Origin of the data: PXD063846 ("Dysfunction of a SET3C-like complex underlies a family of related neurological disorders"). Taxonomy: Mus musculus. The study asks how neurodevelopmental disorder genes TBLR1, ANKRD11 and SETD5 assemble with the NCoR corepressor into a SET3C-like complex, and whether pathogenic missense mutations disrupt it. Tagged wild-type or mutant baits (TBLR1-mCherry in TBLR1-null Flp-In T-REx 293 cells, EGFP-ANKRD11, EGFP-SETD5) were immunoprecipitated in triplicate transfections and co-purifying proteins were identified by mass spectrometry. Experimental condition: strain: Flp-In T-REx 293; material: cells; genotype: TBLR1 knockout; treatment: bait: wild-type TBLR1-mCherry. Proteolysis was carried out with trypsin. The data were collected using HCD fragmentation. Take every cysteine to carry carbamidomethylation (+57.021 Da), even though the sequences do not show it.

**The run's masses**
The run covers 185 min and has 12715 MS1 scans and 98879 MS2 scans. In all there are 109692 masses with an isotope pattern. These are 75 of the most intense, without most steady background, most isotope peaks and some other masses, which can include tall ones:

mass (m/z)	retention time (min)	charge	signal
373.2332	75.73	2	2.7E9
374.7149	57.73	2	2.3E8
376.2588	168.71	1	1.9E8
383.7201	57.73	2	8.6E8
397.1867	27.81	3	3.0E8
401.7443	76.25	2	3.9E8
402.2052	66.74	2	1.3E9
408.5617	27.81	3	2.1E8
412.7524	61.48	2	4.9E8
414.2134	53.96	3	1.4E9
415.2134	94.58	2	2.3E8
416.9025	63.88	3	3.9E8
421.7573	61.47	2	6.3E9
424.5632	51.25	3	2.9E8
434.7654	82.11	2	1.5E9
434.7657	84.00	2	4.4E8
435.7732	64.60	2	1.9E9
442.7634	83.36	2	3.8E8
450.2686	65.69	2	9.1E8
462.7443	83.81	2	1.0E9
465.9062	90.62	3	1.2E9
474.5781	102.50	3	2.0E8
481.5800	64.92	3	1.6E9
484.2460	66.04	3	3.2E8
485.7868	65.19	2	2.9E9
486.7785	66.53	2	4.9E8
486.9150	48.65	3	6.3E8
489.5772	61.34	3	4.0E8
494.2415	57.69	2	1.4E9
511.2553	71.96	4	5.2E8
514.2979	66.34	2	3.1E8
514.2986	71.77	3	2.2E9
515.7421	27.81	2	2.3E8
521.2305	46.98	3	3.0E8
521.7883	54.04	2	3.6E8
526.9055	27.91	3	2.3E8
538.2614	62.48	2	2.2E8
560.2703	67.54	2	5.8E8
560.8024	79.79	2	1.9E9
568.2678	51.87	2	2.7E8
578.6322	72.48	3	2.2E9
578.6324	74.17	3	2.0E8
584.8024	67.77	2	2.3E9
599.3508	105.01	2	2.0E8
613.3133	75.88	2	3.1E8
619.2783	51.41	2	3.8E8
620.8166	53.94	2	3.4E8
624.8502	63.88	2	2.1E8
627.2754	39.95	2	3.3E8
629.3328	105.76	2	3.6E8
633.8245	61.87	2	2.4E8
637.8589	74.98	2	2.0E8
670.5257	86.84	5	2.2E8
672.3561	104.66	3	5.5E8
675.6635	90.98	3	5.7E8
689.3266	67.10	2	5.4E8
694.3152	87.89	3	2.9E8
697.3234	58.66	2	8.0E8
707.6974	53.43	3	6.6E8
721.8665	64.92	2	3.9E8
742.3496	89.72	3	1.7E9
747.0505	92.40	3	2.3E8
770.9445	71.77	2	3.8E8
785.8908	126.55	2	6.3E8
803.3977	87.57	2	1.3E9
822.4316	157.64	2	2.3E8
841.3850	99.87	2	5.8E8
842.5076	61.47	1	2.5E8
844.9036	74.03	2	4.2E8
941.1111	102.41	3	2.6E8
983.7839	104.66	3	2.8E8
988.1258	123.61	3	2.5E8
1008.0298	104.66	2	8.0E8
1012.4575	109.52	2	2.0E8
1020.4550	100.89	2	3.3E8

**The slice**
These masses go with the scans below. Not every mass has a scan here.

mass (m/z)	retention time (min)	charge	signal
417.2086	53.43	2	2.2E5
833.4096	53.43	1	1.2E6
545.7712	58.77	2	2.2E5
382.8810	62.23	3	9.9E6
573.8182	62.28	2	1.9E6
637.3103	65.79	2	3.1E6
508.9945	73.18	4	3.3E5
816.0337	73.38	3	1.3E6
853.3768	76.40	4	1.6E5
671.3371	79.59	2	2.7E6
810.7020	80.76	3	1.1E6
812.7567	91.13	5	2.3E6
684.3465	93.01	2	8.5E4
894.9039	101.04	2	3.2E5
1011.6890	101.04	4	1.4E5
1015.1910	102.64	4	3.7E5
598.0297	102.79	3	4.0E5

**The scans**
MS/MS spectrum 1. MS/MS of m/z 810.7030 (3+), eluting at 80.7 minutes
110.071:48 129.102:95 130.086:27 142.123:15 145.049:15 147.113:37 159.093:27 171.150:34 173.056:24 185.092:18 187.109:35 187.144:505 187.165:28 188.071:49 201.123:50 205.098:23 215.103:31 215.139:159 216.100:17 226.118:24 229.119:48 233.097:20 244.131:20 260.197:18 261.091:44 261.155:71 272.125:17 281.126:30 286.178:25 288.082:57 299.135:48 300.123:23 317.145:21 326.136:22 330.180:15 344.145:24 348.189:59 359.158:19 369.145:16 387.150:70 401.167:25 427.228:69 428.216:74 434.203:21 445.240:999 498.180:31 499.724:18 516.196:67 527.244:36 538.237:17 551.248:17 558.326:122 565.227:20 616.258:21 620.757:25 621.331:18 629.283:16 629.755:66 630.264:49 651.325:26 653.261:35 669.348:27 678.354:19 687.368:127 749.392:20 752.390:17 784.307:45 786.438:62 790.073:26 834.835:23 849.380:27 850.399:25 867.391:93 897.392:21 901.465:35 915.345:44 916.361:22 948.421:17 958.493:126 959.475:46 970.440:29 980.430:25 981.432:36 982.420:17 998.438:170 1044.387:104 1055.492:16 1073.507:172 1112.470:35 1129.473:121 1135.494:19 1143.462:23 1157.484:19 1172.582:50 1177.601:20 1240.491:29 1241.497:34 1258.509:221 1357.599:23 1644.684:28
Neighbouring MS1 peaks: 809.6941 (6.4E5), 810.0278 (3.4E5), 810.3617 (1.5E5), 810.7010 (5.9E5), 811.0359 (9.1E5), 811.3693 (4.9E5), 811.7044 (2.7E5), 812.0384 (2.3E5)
Possible identities:
- TIANNHTDMMEVDGDVEIPSNK | secure, 99%
What each peak is:
147.113,y1 +K
261.155,y2 +N
348.189,y3 +S
445.240,y4 +P
558.326,y5 +I
687.368,y6 +E
786.438,y7 +V
901.465,y8 +D
958.493,y9 +G
1073.507,y10 +D
1172.582,y11 +V
215.139,b2 +TI
286.178,b3 +A
651.325,b6 +NNH
867.391,b8 +TD
434.203,b8++
998.438,b9 +M
499.724,b9++
1129.473,b10 +M
1258.509,b11 +E
629.755,b11++
1357.599,b12 +V
1644.684,b15 +DGD
129.102,y1-H2O
130.086,y1-NH3
244.131,y2-NH3
330.180,y3-H2O
427.228,y4-H2O
428.216,y4-NH3
669.348,y6-H2O
1055.492,y10-H2O
849.380,b8-H2O
980.430,b9-H2O
1112.470,b10-NH3
1240.491,b11-H2O
1241.497,b11-NH3
620.757,b11-H2O++
187.144,a2
970.440,a9
173.056,int(DG)
185.092,int(PS)
187.109,int(VD-CO)
201.123,int(EV-CO)
215.103,int(VD)
229.119,int(EV)
233.097,int(ME-CO)
261.091,int(ME)
272.125,int(VDG)
281.126,int(PSN-H2O)
288.082,int(DGD)
299.135,int(PSN)
326.136,int(EVD-H2O)
344.145,int(EVD)
387.150,int(VDGD)
401.167,int(EVDG)
110.071,imm H

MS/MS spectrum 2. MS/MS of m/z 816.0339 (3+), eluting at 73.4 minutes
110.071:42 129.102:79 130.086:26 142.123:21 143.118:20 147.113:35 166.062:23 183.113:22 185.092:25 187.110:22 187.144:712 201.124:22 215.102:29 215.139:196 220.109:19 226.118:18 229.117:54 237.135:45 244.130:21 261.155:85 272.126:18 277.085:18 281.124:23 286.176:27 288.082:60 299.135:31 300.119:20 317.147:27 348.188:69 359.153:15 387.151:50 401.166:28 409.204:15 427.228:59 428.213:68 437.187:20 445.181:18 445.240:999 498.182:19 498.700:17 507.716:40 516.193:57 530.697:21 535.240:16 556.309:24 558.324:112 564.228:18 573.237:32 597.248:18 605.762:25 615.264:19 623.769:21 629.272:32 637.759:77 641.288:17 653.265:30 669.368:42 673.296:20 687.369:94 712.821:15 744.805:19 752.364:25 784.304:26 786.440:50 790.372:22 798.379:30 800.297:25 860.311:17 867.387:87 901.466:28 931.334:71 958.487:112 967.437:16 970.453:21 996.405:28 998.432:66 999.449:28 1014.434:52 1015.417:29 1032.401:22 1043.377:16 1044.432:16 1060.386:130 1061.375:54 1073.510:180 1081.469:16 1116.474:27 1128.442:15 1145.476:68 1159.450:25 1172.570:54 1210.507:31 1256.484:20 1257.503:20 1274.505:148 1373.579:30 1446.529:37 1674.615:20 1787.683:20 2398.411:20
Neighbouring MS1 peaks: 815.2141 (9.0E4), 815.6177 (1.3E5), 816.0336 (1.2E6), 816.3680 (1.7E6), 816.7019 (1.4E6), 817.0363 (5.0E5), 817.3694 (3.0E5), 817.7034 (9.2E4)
Compared with scan 1, the neutral mass is about 15.99 Da heavier. The peaks in common include that scan's y4, y5, y6, y7, y8, y9, y10 and y11. Moved by the same mass, divided by the ion's charge: scan 1's b9 to 1014.434, b9++ to 507.716, b10 to 1145.476, b11 to 1274.505, b11++ to 637.759.
Possible identities:
- TIANNHTDM(+15.99)MEVDGDVEIPSNK | probable, 95%
What each peak is:
147.113,y1 +K
261.155,y2 +N
348.188,y3 +S
445.240,y4 +P
558.324,y5 +I
687.369,y6 +E
786.440,y7 +V
901.466,y8 +D
958.487,y9 +G
1073.510,y10 +D
1172.570,y11 +V
1116.474,y20++
215.139,b2 +TI
286.176,b3 +A
752.364,b7
867.387,b8 +D
1014.434,b9 +M(+15.99)
507.716,b9++
1145.476,b10 +M
573.237,b10++
1274.505,b11 +E
637.759,b11++
1373.579,b12 +V
744.805,b13++ +D
129.102,y1-H2O
130.086,y1-NH3
244.130,y2-NH3
427.228,y4-H2O
428.213,y4-NH3
669.368,y6-H2O
1015.417,y18-NH3++
996.405,b9-H2O
1081.469,b10-CH4SO
1128.442,b10-NH3
564.228,b10-H2O++
1210.507,b11-CH4SO
1256.484,b11-H2O
1257.503,b11-NH3
187.144,a2
185.092,int(PS)
201.124,int(EV-CO)
215.102,int(VD)
229.117,int(EV)
281.124,int(PSN-H2O)
288.082,int(DGD)
299.135,int(PSN)
387.151,int(VDGD)
401.166,int(EVDG)
437.187,int(ANNH)
110.071,imm H

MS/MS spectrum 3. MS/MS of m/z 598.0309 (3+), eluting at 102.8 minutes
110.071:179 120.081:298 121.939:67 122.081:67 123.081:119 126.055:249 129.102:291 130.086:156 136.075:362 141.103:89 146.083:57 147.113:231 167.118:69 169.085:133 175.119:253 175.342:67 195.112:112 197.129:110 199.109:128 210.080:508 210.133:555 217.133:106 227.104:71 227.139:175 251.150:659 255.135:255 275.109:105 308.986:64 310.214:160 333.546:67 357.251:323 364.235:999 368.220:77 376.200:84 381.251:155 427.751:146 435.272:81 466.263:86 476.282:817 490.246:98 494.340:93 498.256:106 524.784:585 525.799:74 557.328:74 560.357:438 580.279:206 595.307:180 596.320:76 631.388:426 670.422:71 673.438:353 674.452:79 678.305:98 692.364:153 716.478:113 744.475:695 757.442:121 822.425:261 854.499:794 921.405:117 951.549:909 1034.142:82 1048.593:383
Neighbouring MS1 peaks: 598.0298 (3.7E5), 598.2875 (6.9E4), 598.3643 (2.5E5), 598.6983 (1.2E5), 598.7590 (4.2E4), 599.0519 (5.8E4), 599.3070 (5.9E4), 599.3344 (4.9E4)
Possible identities:
- LHIPVIAPPPSLAEPLK | secure, 99%
What each peak is:
147.113,y1 +K
357.251,y3 +PL
557.328,y5 +AE
670.422,y6 +L
757.442,y7 +S
854.499,y8 +P
427.751,y8++
951.549,y9 +P
476.282,y9++
1048.593,y10 +P
251.150,b2 +LH
364.235,b3 +I
560.357,b5 +PV
673.438,b6 +I
744.475,b7 +A
129.102,y1-H2O
130.086,y1-NH3
716.478,a7
167.118,int(PP-CO)
195.112,int(PP)
197.129,int(PV)
199.109,int(EP-CO)
227.104,int(EP)
310.214,int(IPV)
381.251,int(PVIA)
466.263,int(PPSLA)
498.256,int(PSLAE)
595.307,int(PPSLAE)
110.071,imm H

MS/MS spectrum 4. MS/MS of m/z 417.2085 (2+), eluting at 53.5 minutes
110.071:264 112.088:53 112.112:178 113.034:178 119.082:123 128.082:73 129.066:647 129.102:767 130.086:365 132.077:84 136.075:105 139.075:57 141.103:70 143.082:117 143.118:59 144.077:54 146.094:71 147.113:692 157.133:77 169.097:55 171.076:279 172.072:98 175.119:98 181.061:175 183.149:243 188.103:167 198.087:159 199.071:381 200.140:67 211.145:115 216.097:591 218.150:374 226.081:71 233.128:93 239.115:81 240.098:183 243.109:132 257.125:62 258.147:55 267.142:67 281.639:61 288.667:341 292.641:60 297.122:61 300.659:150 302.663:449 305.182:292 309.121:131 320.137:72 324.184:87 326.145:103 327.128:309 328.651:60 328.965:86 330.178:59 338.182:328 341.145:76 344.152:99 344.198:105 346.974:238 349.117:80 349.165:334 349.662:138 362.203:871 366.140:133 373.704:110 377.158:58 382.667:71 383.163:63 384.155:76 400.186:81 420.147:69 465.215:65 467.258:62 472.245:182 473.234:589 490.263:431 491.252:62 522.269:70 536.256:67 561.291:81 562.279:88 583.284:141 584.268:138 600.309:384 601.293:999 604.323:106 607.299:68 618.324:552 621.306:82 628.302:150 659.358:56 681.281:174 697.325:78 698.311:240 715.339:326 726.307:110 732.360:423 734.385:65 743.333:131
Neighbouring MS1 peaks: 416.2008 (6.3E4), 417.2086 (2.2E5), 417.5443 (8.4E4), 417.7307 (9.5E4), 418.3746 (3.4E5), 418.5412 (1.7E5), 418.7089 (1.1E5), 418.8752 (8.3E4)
Possible identities:
- TNQQGSAK | secure, 99%
What each peak is:
147.113,y1 +K
218.150,y2 +A
305.182,y3 +S
362.203,y4 +G
490.263,y5 +Q
618.324,y6 +Q
732.360,y7 +N
216.097,b2 +TN
344.152,b3 +Q
129.102,y1-H2O
130.086,y1-NH3
200.140,y2-H2O
472.245,y5-H2O
473.234,y5-NH3
600.309,y6-H2O
601.293,y6-NH3
300.659,y6-H2O++
715.339,y7-NH3
198.087,b2-H2O
199.071,b2-NH3
326.145,b3-H2O
327.128,b3-NH3
188.103,a2
243.109,int(NQ)
257.125,int(QQ)

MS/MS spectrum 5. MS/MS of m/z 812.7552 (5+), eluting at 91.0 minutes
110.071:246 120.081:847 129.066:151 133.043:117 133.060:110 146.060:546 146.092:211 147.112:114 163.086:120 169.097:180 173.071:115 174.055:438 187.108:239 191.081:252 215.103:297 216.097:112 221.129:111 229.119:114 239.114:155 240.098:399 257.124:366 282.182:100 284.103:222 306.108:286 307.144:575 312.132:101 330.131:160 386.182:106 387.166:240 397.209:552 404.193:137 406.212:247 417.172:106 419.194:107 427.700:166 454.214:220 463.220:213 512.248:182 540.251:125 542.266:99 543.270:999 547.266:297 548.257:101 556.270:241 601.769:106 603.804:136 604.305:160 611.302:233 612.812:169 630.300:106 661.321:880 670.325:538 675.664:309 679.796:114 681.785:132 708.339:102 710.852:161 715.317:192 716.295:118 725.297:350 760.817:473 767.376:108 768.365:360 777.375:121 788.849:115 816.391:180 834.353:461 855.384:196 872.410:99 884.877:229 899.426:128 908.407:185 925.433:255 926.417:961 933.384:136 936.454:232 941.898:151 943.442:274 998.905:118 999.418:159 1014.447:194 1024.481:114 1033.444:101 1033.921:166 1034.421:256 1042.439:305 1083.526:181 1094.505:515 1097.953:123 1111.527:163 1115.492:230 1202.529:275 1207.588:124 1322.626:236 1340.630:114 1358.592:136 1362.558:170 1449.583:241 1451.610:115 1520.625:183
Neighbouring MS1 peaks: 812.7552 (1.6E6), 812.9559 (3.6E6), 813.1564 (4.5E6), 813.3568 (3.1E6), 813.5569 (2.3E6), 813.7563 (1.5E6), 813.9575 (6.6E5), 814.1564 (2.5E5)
Possible identities:
- QQFPFHSAPALDVDWQN(+0.98)NTTFASCSTDM(+15.99)CIHVCR at M+2 | outside chance, 25%
- QQFPFHSAPALDVDWQNN(+0.98)TTFASCSTDM(+15.99)CIHVCR at M+2 | outside chance, 20%
- QQFPFHSAPALDVDWQNNTTFASCSTDM(+15.99)CIHVCR at M+3 | outside chance, 10%
- QQFPFHSAPALDVDWQ(+0.98)NNTTFASCSTDM(+15.99)CIHVCR at M+2 | outside chance, 5%
- something else | uncertain, 40%
What each peak is (first sequence):
257.124,b2 +QQ
404.193,b3 +F
872.410,b7
943.442,b8 +A
1111.527,b10 +PA
556.270,b10++
612.812,b11++ +L
670.325,b12++ +D
777.375,b14++ +VD
239.114,b2-H2O
240.098,b2-NH3
386.182,b3-H2O
387.166,b3-NH3
630.300,b5-H2O
855.384,b7-NH3
427.700,b7-H2O++
925.433,b8-H2O
926.417,b8-NH3
463.220,b8-H2O++
1094.505,b10-NH3
547.266,b10-H2O++
1207.588,b11-NH3
603.804,b11-H2O++
1322.626,b12-NH3
661.321,b12-H2O++
710.852,b13-H2O++
768.365,b14-H2O++
282.182,int(PAL)
330.131,int(DVD)
397.209,int(PALD)
611.302,int(PALDVD)
110.071,imm H
120.081,imm F
133.043,imm C(cam)
604.305,b11-H2O++ isotope

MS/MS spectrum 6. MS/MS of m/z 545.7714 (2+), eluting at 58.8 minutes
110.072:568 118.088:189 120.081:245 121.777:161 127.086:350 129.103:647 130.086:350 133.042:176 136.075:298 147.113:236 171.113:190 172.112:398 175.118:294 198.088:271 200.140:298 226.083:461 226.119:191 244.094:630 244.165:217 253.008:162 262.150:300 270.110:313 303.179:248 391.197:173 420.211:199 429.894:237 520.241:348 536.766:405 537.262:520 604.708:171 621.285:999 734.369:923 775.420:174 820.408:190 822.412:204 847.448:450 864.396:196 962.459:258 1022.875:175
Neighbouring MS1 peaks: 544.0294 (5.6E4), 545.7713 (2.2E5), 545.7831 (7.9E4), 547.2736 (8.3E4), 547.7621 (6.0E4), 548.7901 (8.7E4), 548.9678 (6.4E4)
Possible identities:
- QDILTQ(+0.98)ESR | secure, 99%
What each peak is:
175.118,y1 +R
262.150,y2 +S
391.197,y3 +E
520.241,y4 +Q(+0.98)
621.285,y5 +T
734.369,y6 +L
847.448,y7 +I
244.094,b2 +QD
226.083,b2-H2O
536.766,p-H2O++
537.262,p-NH3++

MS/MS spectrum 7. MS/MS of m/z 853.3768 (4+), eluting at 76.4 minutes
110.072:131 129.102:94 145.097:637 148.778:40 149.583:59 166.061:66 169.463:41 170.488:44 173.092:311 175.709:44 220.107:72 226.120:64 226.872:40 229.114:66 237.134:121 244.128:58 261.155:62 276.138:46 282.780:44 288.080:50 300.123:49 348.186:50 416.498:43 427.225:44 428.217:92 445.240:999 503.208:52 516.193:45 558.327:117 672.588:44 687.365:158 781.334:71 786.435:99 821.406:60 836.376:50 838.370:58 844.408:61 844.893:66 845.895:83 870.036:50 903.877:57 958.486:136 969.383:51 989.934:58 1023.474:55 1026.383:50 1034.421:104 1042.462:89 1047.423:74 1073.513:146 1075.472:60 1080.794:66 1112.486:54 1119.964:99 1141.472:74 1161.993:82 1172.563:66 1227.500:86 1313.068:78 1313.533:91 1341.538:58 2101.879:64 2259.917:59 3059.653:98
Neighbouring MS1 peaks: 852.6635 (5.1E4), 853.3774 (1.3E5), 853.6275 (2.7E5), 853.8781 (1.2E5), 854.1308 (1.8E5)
Against scan 1, the neutral mass is about 980.39 Da heavier. Shared peaks include that scan's y3, y4, y5, y6, y7, y9, y10 and y11. Shifted by that mass, divided by the ion's charge: that scan's b9++ to 989.934 (b19++ here), b11++ to 1119.964 (b21++ here).
Possible identities:
- TANGEENGAHTIANNHTDMMEVDGDVEIPSNK | probable, 90%
What each peak is:
261.155,y2 +NK
348.186,y3 +S
445.240,y4 +P
558.327,y5 +I
687.365,y6 +E
786.435,y7 +V
958.486,y9 +GD
1073.513,y10 +D
1172.563,y11 +V
173.092,b2 +TA
989.934,b19++
1119.964,b21++ +ME
129.102,y1-H2O
244.128,y2-NH3
427.225,y4-H2O
428.217,y4-NH3
145.097,a2
288.080,int(DGD)
110.072,imm H

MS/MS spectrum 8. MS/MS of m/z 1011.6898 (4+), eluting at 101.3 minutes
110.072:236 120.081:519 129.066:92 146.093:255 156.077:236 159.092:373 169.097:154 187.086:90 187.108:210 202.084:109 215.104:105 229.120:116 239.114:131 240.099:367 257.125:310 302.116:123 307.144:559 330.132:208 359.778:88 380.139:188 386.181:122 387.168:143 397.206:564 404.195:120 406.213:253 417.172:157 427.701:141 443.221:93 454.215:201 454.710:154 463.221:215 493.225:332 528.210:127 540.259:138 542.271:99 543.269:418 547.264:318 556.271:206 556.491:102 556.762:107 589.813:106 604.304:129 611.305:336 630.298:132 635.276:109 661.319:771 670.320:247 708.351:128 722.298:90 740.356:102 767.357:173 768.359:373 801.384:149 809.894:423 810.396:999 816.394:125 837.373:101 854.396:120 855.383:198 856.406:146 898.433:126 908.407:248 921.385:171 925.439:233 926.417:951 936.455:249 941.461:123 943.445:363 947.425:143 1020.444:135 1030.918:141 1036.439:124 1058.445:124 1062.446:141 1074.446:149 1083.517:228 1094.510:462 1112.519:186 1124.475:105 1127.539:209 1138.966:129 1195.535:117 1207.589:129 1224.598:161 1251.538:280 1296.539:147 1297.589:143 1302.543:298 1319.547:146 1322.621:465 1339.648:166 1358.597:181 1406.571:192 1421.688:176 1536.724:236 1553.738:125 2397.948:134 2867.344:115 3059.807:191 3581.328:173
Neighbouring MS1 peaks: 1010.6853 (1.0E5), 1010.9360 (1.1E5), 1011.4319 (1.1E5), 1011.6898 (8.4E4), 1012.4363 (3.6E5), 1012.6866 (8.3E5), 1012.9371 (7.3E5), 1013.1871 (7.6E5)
Possible identities:
- QQFPFHSAPALDVDWQNN(+0.98)TTFASCSTDMCIHVCR at M+2 | favoured, 80%
- QQFPFHSAPALDVDWQN(+0.98)NTTFASCSTDMCIHVCR at M+2 | outside chance, 5%
What each peak is (first sequence):
1030.918,y17++
1302.543,y21++
257.125,b2 +QQ
404.195,b3 +F
943.445,b8
556.271,b10++ +PA
1339.648,b12 +LD
670.320,b12++
1553.738,b14 +VD
239.114,b2-H2O
240.099,b2-NH3
386.181,b3-H2O
387.168,b3-NH3
630.298,b5-H2O
767.357,b6-H2O
768.359,b6-NH3
854.396,b7-H2O
855.383,b7-NH3
427.701,b7-H2O++
925.439,b8-H2O
926.417,b8-NH3
463.221,b8-H2O++
1094.510,b10-NH3
547.264,b10-H2O++
1207.589,b11-NH3
604.304,b11-NH3++
1322.621,b12-NH3
661.319,b12-H2O++
1421.688,b13-NH3
1536.724,b14-NH3
169.097,int(AP)
187.108,int(DV-CO)
215.104,int(DV)
229.120,int(LD)
302.116,int(DW)
330.132,int(DVD)
397.206,int(PALD)
540.259,int(PFHSA)
611.305,int(PALDVD)
110.072,imm H
120.081,imm F
159.092,imm W

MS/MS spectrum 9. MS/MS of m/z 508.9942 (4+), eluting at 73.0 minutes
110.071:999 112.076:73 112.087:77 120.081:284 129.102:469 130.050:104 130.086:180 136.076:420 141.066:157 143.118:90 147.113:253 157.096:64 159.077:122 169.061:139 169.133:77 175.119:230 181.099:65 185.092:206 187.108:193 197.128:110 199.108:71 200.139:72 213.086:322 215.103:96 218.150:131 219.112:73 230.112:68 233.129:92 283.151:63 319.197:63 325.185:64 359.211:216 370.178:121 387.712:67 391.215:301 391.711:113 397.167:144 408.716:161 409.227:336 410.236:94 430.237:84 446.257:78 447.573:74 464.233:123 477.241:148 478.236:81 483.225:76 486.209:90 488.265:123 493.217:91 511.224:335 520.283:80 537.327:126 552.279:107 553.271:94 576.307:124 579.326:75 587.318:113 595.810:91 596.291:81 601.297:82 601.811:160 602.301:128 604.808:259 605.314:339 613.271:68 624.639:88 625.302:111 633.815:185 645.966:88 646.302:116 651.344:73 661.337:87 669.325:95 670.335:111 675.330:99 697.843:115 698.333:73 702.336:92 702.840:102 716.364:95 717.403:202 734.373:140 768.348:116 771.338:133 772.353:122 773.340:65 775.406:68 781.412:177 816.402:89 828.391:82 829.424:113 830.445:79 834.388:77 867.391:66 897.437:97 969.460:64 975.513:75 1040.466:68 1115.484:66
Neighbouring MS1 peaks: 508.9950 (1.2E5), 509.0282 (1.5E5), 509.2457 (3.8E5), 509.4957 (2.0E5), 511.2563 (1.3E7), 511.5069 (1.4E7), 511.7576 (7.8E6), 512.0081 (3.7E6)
Possible identities:
- PDVGNFHYGAGHPM(+15.99)KPHR | secure, 98%
What each peak is:
175.119,y1 +R
409.227,y3 +PH
537.327,y4 +K
781.412,y6 +PM(+15.99)
391.215,y6++
975.513,y8 +GH
552.279,y10++ +GA
633.815,y11++ +Y
702.336,y12++ +H
645.966,y17+++
213.086,b2 +PD
483.225,b5 +VGN
1115.484,b11
359.211,y6-CH4SO++
520.283,y10-CH4SO++
601.811,y11-CH4SO++
625.302,y11-NH3++
613.271,b6-NH3
1040.466,b10-H2O
185.092,a2
110.071,imm H
112.087,imm R-NH3
120.081,imm F
136.076,imm Y
646.302,y17+++ isotope
702.840,y12++ isotope

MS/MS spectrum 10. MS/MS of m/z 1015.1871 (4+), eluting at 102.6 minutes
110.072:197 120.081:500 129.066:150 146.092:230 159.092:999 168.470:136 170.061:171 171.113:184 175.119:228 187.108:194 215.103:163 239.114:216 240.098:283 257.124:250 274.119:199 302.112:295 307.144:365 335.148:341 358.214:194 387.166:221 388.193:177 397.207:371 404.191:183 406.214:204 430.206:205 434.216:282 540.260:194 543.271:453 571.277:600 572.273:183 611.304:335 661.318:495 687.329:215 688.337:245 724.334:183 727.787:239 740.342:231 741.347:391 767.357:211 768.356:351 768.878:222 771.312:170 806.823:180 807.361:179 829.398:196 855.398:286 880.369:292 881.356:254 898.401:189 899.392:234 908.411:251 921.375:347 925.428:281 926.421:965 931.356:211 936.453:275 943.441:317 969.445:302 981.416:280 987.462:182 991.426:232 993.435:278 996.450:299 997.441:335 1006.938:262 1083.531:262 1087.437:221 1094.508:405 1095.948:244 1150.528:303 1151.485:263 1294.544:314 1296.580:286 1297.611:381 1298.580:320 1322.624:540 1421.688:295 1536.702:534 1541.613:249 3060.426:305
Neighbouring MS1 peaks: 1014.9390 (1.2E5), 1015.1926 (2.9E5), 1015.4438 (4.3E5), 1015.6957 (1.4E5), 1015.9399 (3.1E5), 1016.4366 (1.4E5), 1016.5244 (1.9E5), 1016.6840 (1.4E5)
Possible identities:
- QQFPFHSAPALDVDWQNN(+0.98)TTFASCSTDM(+15.99)CIHVCR | uncertain, 50%
- QQFPFHSAPALDVDWQN(+0.98)NTTFASCSTDM(+15.99)CIHVCR | uncertain, 40%
- something else | outside chance, 10%
What each peak is (first sequence):
175.119,y1 +R
335.148,y2 +C
434.216,y3 +V
571.277,y4 +H
991.426,y7 +M(+15.99)CI
1294.544,y10 +STD
727.787,y11++ +C
1541.613,y12 +S
771.312,y12++
806.823,y13++ +A
880.369,y14++ +F
981.416,y16++ +TT
1095.948,y18++ +NN(+0.98)
257.124,b2 +QQ
404.191,b3 +F
943.441,b8
1087.437,y18-NH3++
239.114,b2-H2O
240.098,b2-NH3
387.166,b3-NH3
767.357,b6-H2O
768.356,b6-NH3
925.428,b8-H2O
926.421,b8-NH3
1094.508,b10-NH3
1322.624,b12-NH3
661.318,b12-H2O++
1421.688,b13-NH3
1536.702,b14-NH3
187.108,int(DV-CO)
215.103,int(DV)
274.119,int(DW-CO)
302.112,int(DW)
397.207,int(PALD)
540.260,int(PFHSA)
611.304,int(PALDVD)
110.072,imm H
120.081,imm F
159.092,imm W

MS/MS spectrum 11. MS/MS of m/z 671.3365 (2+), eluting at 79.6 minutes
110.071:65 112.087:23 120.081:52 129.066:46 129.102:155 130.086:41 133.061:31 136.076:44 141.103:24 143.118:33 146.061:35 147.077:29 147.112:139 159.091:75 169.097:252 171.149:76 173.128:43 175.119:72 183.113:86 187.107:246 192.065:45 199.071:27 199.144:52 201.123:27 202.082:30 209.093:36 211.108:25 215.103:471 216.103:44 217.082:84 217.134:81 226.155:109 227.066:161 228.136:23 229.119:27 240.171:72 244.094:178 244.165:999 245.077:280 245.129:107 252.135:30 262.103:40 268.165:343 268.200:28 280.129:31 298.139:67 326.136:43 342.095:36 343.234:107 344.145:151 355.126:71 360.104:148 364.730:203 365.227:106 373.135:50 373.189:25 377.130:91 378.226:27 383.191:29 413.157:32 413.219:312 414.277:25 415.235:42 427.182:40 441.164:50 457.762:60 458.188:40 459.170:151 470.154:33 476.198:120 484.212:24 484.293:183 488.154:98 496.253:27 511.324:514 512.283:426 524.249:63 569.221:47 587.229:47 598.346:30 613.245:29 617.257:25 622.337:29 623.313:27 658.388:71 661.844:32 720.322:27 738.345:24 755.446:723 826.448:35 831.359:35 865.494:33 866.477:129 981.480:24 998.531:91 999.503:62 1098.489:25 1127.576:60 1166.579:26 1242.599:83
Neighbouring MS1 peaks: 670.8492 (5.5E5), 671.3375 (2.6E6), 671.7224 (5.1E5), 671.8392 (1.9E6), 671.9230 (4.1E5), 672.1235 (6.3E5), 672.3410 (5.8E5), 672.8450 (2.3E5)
Possible identities:
- VDEDQPFPAVPK | secure, 99%
What each peak is:
147.112,y1 +K
244.165,y2 +P
343.234,y3 +V
511.324,y5 +PA
658.388,y6 +F
755.446,y7 +P
378.226,y7++
998.531,y9 +DQ
1127.576,y10 +E
1242.599,y11 +D
215.103,b2 +VD
344.145,b3 +E
459.170,b4 +D
587.229,b5 +Q
831.359,b7 +PF
129.102,y1-H2O
130.086,y1-NH3
226.155,y2-H2O
866.477,y8-NH3
326.136,b3-H2O
441.164,b4-H2O
569.221,b5-H2O
187.107,a2
141.103,int(PA-CO)
169.097,int(PA)
217.082,int(DE-CO)
217.134,int(PF-CO)
227.066,int(DE-H2O)
244.094,int(DQ)
245.077,int(DE)
245.129,int(PF)
268.165,int(PAV)
342.095,int(DED-H2O)
355.126,int(EDQ-H2O)
360.104,int(DED)
373.135,int(EDQ)
373.189,int(QPF)
413.219,int(PFPA)
415.235,int(FPAV)
512.283,int(PFPAV)
120.081,imm F
216.103,b2 isotope

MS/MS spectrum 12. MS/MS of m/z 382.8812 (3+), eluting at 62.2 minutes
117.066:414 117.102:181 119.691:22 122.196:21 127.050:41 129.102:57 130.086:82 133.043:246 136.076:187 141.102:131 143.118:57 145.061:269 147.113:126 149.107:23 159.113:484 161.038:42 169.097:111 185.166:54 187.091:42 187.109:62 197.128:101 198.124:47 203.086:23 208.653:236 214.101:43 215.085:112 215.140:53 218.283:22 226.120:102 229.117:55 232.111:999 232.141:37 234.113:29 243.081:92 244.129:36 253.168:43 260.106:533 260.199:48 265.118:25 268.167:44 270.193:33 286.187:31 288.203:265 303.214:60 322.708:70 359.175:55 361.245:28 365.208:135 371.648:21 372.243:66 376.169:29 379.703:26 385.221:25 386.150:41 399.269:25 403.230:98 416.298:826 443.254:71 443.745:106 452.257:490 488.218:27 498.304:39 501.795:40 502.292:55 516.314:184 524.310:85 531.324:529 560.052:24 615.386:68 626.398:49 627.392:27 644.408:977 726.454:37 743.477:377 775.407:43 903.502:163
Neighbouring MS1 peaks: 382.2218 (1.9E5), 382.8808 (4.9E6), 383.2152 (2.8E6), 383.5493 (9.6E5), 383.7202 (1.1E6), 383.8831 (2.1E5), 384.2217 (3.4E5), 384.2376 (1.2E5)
Possible identities:
- GSVCVLDLRK | secure, 99%
What each peak is:
147.113,y1 +K
303.214,y2 +R
416.298,y3 +L
208.653,y3++
531.324,y4 +D
644.408,y5 +L
322.708,y5++
743.477,y6 +V
372.243,y6++
903.502,y7 +C
452.257,y7++
501.795,y8++ +V
145.061,b2 +GS
244.129,b3 +V
129.102,y1-H2O
130.086,y1-NH3
286.187,y2-NH3
399.269,y3-NH3
626.398,y5-H2O
726.454,y6-NH3
443.254,y7-H2O++
443.745,y7-NH3++
127.050,b2-H2O
226.120,b3-H2O
386.150,b4-H2O
117.066,a2
159.113,int(SV-CO)
169.097,int(SV-H2O)
187.109,int(SV)
229.117,int(LD)
232.111,int(VC-CO)
260.106,int(VC)
270.193,int(LR)
359.175,int(VCV)
385.221,int(DLR)
488.218,int(CVLD)
498.304,int(LDLR)
133.043,imm C(cam)

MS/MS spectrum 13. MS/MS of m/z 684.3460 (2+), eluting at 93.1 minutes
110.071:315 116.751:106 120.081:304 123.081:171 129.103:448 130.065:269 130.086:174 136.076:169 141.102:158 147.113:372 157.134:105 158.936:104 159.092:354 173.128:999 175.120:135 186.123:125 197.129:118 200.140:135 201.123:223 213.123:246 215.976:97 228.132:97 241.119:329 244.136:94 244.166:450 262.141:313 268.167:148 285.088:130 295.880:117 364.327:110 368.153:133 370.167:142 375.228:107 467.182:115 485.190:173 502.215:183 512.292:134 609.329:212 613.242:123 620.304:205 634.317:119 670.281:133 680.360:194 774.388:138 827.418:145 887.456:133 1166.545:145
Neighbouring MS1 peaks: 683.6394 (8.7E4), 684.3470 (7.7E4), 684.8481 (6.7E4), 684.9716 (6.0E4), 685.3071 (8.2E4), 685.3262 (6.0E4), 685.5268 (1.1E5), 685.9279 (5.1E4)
Compared with scan 11, this peptide measures about 26.02 Da heavier. The peaks in common include that scan's y1 and y2. Moved by the same mass: that scan's b2 to 241.119, b3 to 370.167, b4 to 485.190, b5 to 613.242.
Possible identities:
- (+26.02)-VDEDQPFPAVPK | probable, 90%
What each peak is:
147.113,y1 +K
244.166,y2 +P
241.119,b2 +(+26.02)-VD
370.167,b3 +E
485.190,b4 +D
613.242,b5 +Q
129.103,y1-H2O
130.086,y1-NH3
467.182,b4-H2O
213.123,a2
268.167,int(PAV)
512.292,int(PFPAV)
120.081,imm F

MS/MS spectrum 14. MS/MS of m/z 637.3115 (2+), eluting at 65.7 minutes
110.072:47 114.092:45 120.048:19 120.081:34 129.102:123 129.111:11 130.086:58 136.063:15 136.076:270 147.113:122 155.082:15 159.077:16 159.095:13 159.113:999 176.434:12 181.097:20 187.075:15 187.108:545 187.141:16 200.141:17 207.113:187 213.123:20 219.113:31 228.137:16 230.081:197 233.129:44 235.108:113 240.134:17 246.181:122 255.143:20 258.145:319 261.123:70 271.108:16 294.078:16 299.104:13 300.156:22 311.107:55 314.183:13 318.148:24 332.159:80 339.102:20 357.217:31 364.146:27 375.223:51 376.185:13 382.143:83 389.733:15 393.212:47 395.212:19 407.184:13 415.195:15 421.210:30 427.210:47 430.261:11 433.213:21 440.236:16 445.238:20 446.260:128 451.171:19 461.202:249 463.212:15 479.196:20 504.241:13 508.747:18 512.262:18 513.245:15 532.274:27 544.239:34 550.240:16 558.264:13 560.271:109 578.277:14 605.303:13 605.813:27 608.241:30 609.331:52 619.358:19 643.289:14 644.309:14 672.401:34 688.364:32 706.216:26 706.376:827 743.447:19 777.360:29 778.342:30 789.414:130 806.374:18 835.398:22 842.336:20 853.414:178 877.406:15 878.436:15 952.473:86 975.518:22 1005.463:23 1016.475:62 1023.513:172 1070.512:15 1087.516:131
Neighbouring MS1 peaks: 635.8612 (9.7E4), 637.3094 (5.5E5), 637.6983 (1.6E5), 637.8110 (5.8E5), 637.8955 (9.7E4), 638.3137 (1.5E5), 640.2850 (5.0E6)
Possible identities:
- SVAYM(+15.99)PYAEVK | secure, 99%
What each peak is:
147.113,y1 +K
246.181,y2 +V
375.223,y3 +E
446.260,y4 +A
706.376,y6 +PY
853.414,y7 +M(+15.99)
427.210,y7++
1016.475,y8 +Y
1087.516,y9 +A
187.108,b2 +SV
258.145,b3 +A
421.210,b4 +Y
129.102,y1-H2O
130.086,y1-NH3
357.217,y3-H2O
688.364,y6-H2O
789.414,y7-CH4SO
835.398,y7-H2O
395.212,y7-CH4SO++
952.473,y8-CH4SO
1023.513,y9-CH4SO
240.134,b3-H2O
504.241,b5-CH4SO
159.113,a2
393.212,a4
207.113,int(AY-CO)
233.129,int(PY-CO)
235.108,int(AY)
261.123,int(PY)
300.156,int(AEV)
311.107,int(YM(+15.99))
332.159,int(PYA)
382.143,int(AYM(+15.99))
461.202,int(PYAE)
479.196,int(AYM(+15.99)P)
560.271,int(PYAEV)
136.076,imm Y

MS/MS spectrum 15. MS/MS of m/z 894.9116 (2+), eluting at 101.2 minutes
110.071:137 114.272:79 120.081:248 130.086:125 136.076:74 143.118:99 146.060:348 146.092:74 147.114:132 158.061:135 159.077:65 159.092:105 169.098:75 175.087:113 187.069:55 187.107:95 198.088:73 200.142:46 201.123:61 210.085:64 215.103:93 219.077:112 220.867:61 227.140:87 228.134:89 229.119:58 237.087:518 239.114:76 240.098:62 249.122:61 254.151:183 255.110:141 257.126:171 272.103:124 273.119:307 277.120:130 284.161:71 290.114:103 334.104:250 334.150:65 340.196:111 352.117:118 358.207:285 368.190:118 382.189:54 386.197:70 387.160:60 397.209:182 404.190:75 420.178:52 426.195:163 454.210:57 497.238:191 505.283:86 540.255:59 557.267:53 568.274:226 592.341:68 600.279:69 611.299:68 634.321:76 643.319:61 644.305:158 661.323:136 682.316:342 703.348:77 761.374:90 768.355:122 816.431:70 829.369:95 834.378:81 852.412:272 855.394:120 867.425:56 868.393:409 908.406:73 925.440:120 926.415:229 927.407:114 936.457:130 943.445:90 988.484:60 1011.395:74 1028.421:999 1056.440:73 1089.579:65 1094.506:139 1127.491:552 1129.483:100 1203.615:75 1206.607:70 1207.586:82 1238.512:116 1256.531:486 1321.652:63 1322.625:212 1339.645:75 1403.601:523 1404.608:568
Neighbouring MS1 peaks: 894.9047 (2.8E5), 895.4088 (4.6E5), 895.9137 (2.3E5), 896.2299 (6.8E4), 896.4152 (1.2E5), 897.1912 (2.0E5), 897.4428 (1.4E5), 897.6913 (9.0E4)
Possible identities:
- GTGGIFEVCWNARGDK and a sodium ion in place of a proton (+21.982 Da), position not fixed by the fragments | probable, 90%
What each peak is:
147.114,y1 +K
497.238,y4 +RGD(+21.98)
568.274,y5 +A
682.316,y6 +N
868.393,y7 +W
1028.421,y8 +C
1127.491,y9 +V
1256.531,y10 +E
1403.601,y11 +F
159.077,b2 +GT
273.119,b4 +GG
386.197,b5 +I
761.374,b8 +FEV
130.086,y1-NH3
1011.395,y8-NH3
1238.512,y10-H2O
198.088,b3-H2O
255.110,b4-H2O
368.190,b5-H2O
120.081,imm F
159.092,imm W
1404.608,y11 isotope

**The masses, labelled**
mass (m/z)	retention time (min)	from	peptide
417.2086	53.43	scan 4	TNQQGSAK
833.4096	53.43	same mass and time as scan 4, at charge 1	TNQQGSAK
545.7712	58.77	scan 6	QDILTQ(+0.98)ESR
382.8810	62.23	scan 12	GSVCVLDLRK
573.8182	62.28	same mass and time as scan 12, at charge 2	GSVCVLDLRK
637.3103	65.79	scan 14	SVAYM(+15.99)PYAEVK
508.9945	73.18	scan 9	PDVGNFHYGAGHPM(+15.99)KPHR
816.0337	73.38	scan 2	TIANNHTDM(+15.99)MEVDGDVEIPSNK
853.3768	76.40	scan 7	TANGEENGAHTIANNHTDMMEVDGDVEIPSNK
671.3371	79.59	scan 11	VDEDQPFPAVPK
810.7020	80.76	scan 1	TIANNHTDMMEVDGDVEIPSNK
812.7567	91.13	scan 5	QQFPFHSAPALDVDWQN(+0.98)NTTFASCSTDM(+15.99)CIHVCR at M+2 (only a guess)
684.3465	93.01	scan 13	(+26.02)-VDEDQPFPAVPK
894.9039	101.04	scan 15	GTGGIFEVCWNARGDK plus a sodium ion in place of a proton (+21.982 Da), site not determined
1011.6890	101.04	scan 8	QQFPFHSAPALDVDWQNN(+0.98)TTFASCSTDMCIHVCR at M+2 (uncertain)
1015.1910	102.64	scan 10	QQFPFHSAPALDVDWQNN(+0.98)TTFASCSTDM(+15.99)CIHVCR (uncertain)
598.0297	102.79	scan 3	LHIPVIAPPPSLAEPLK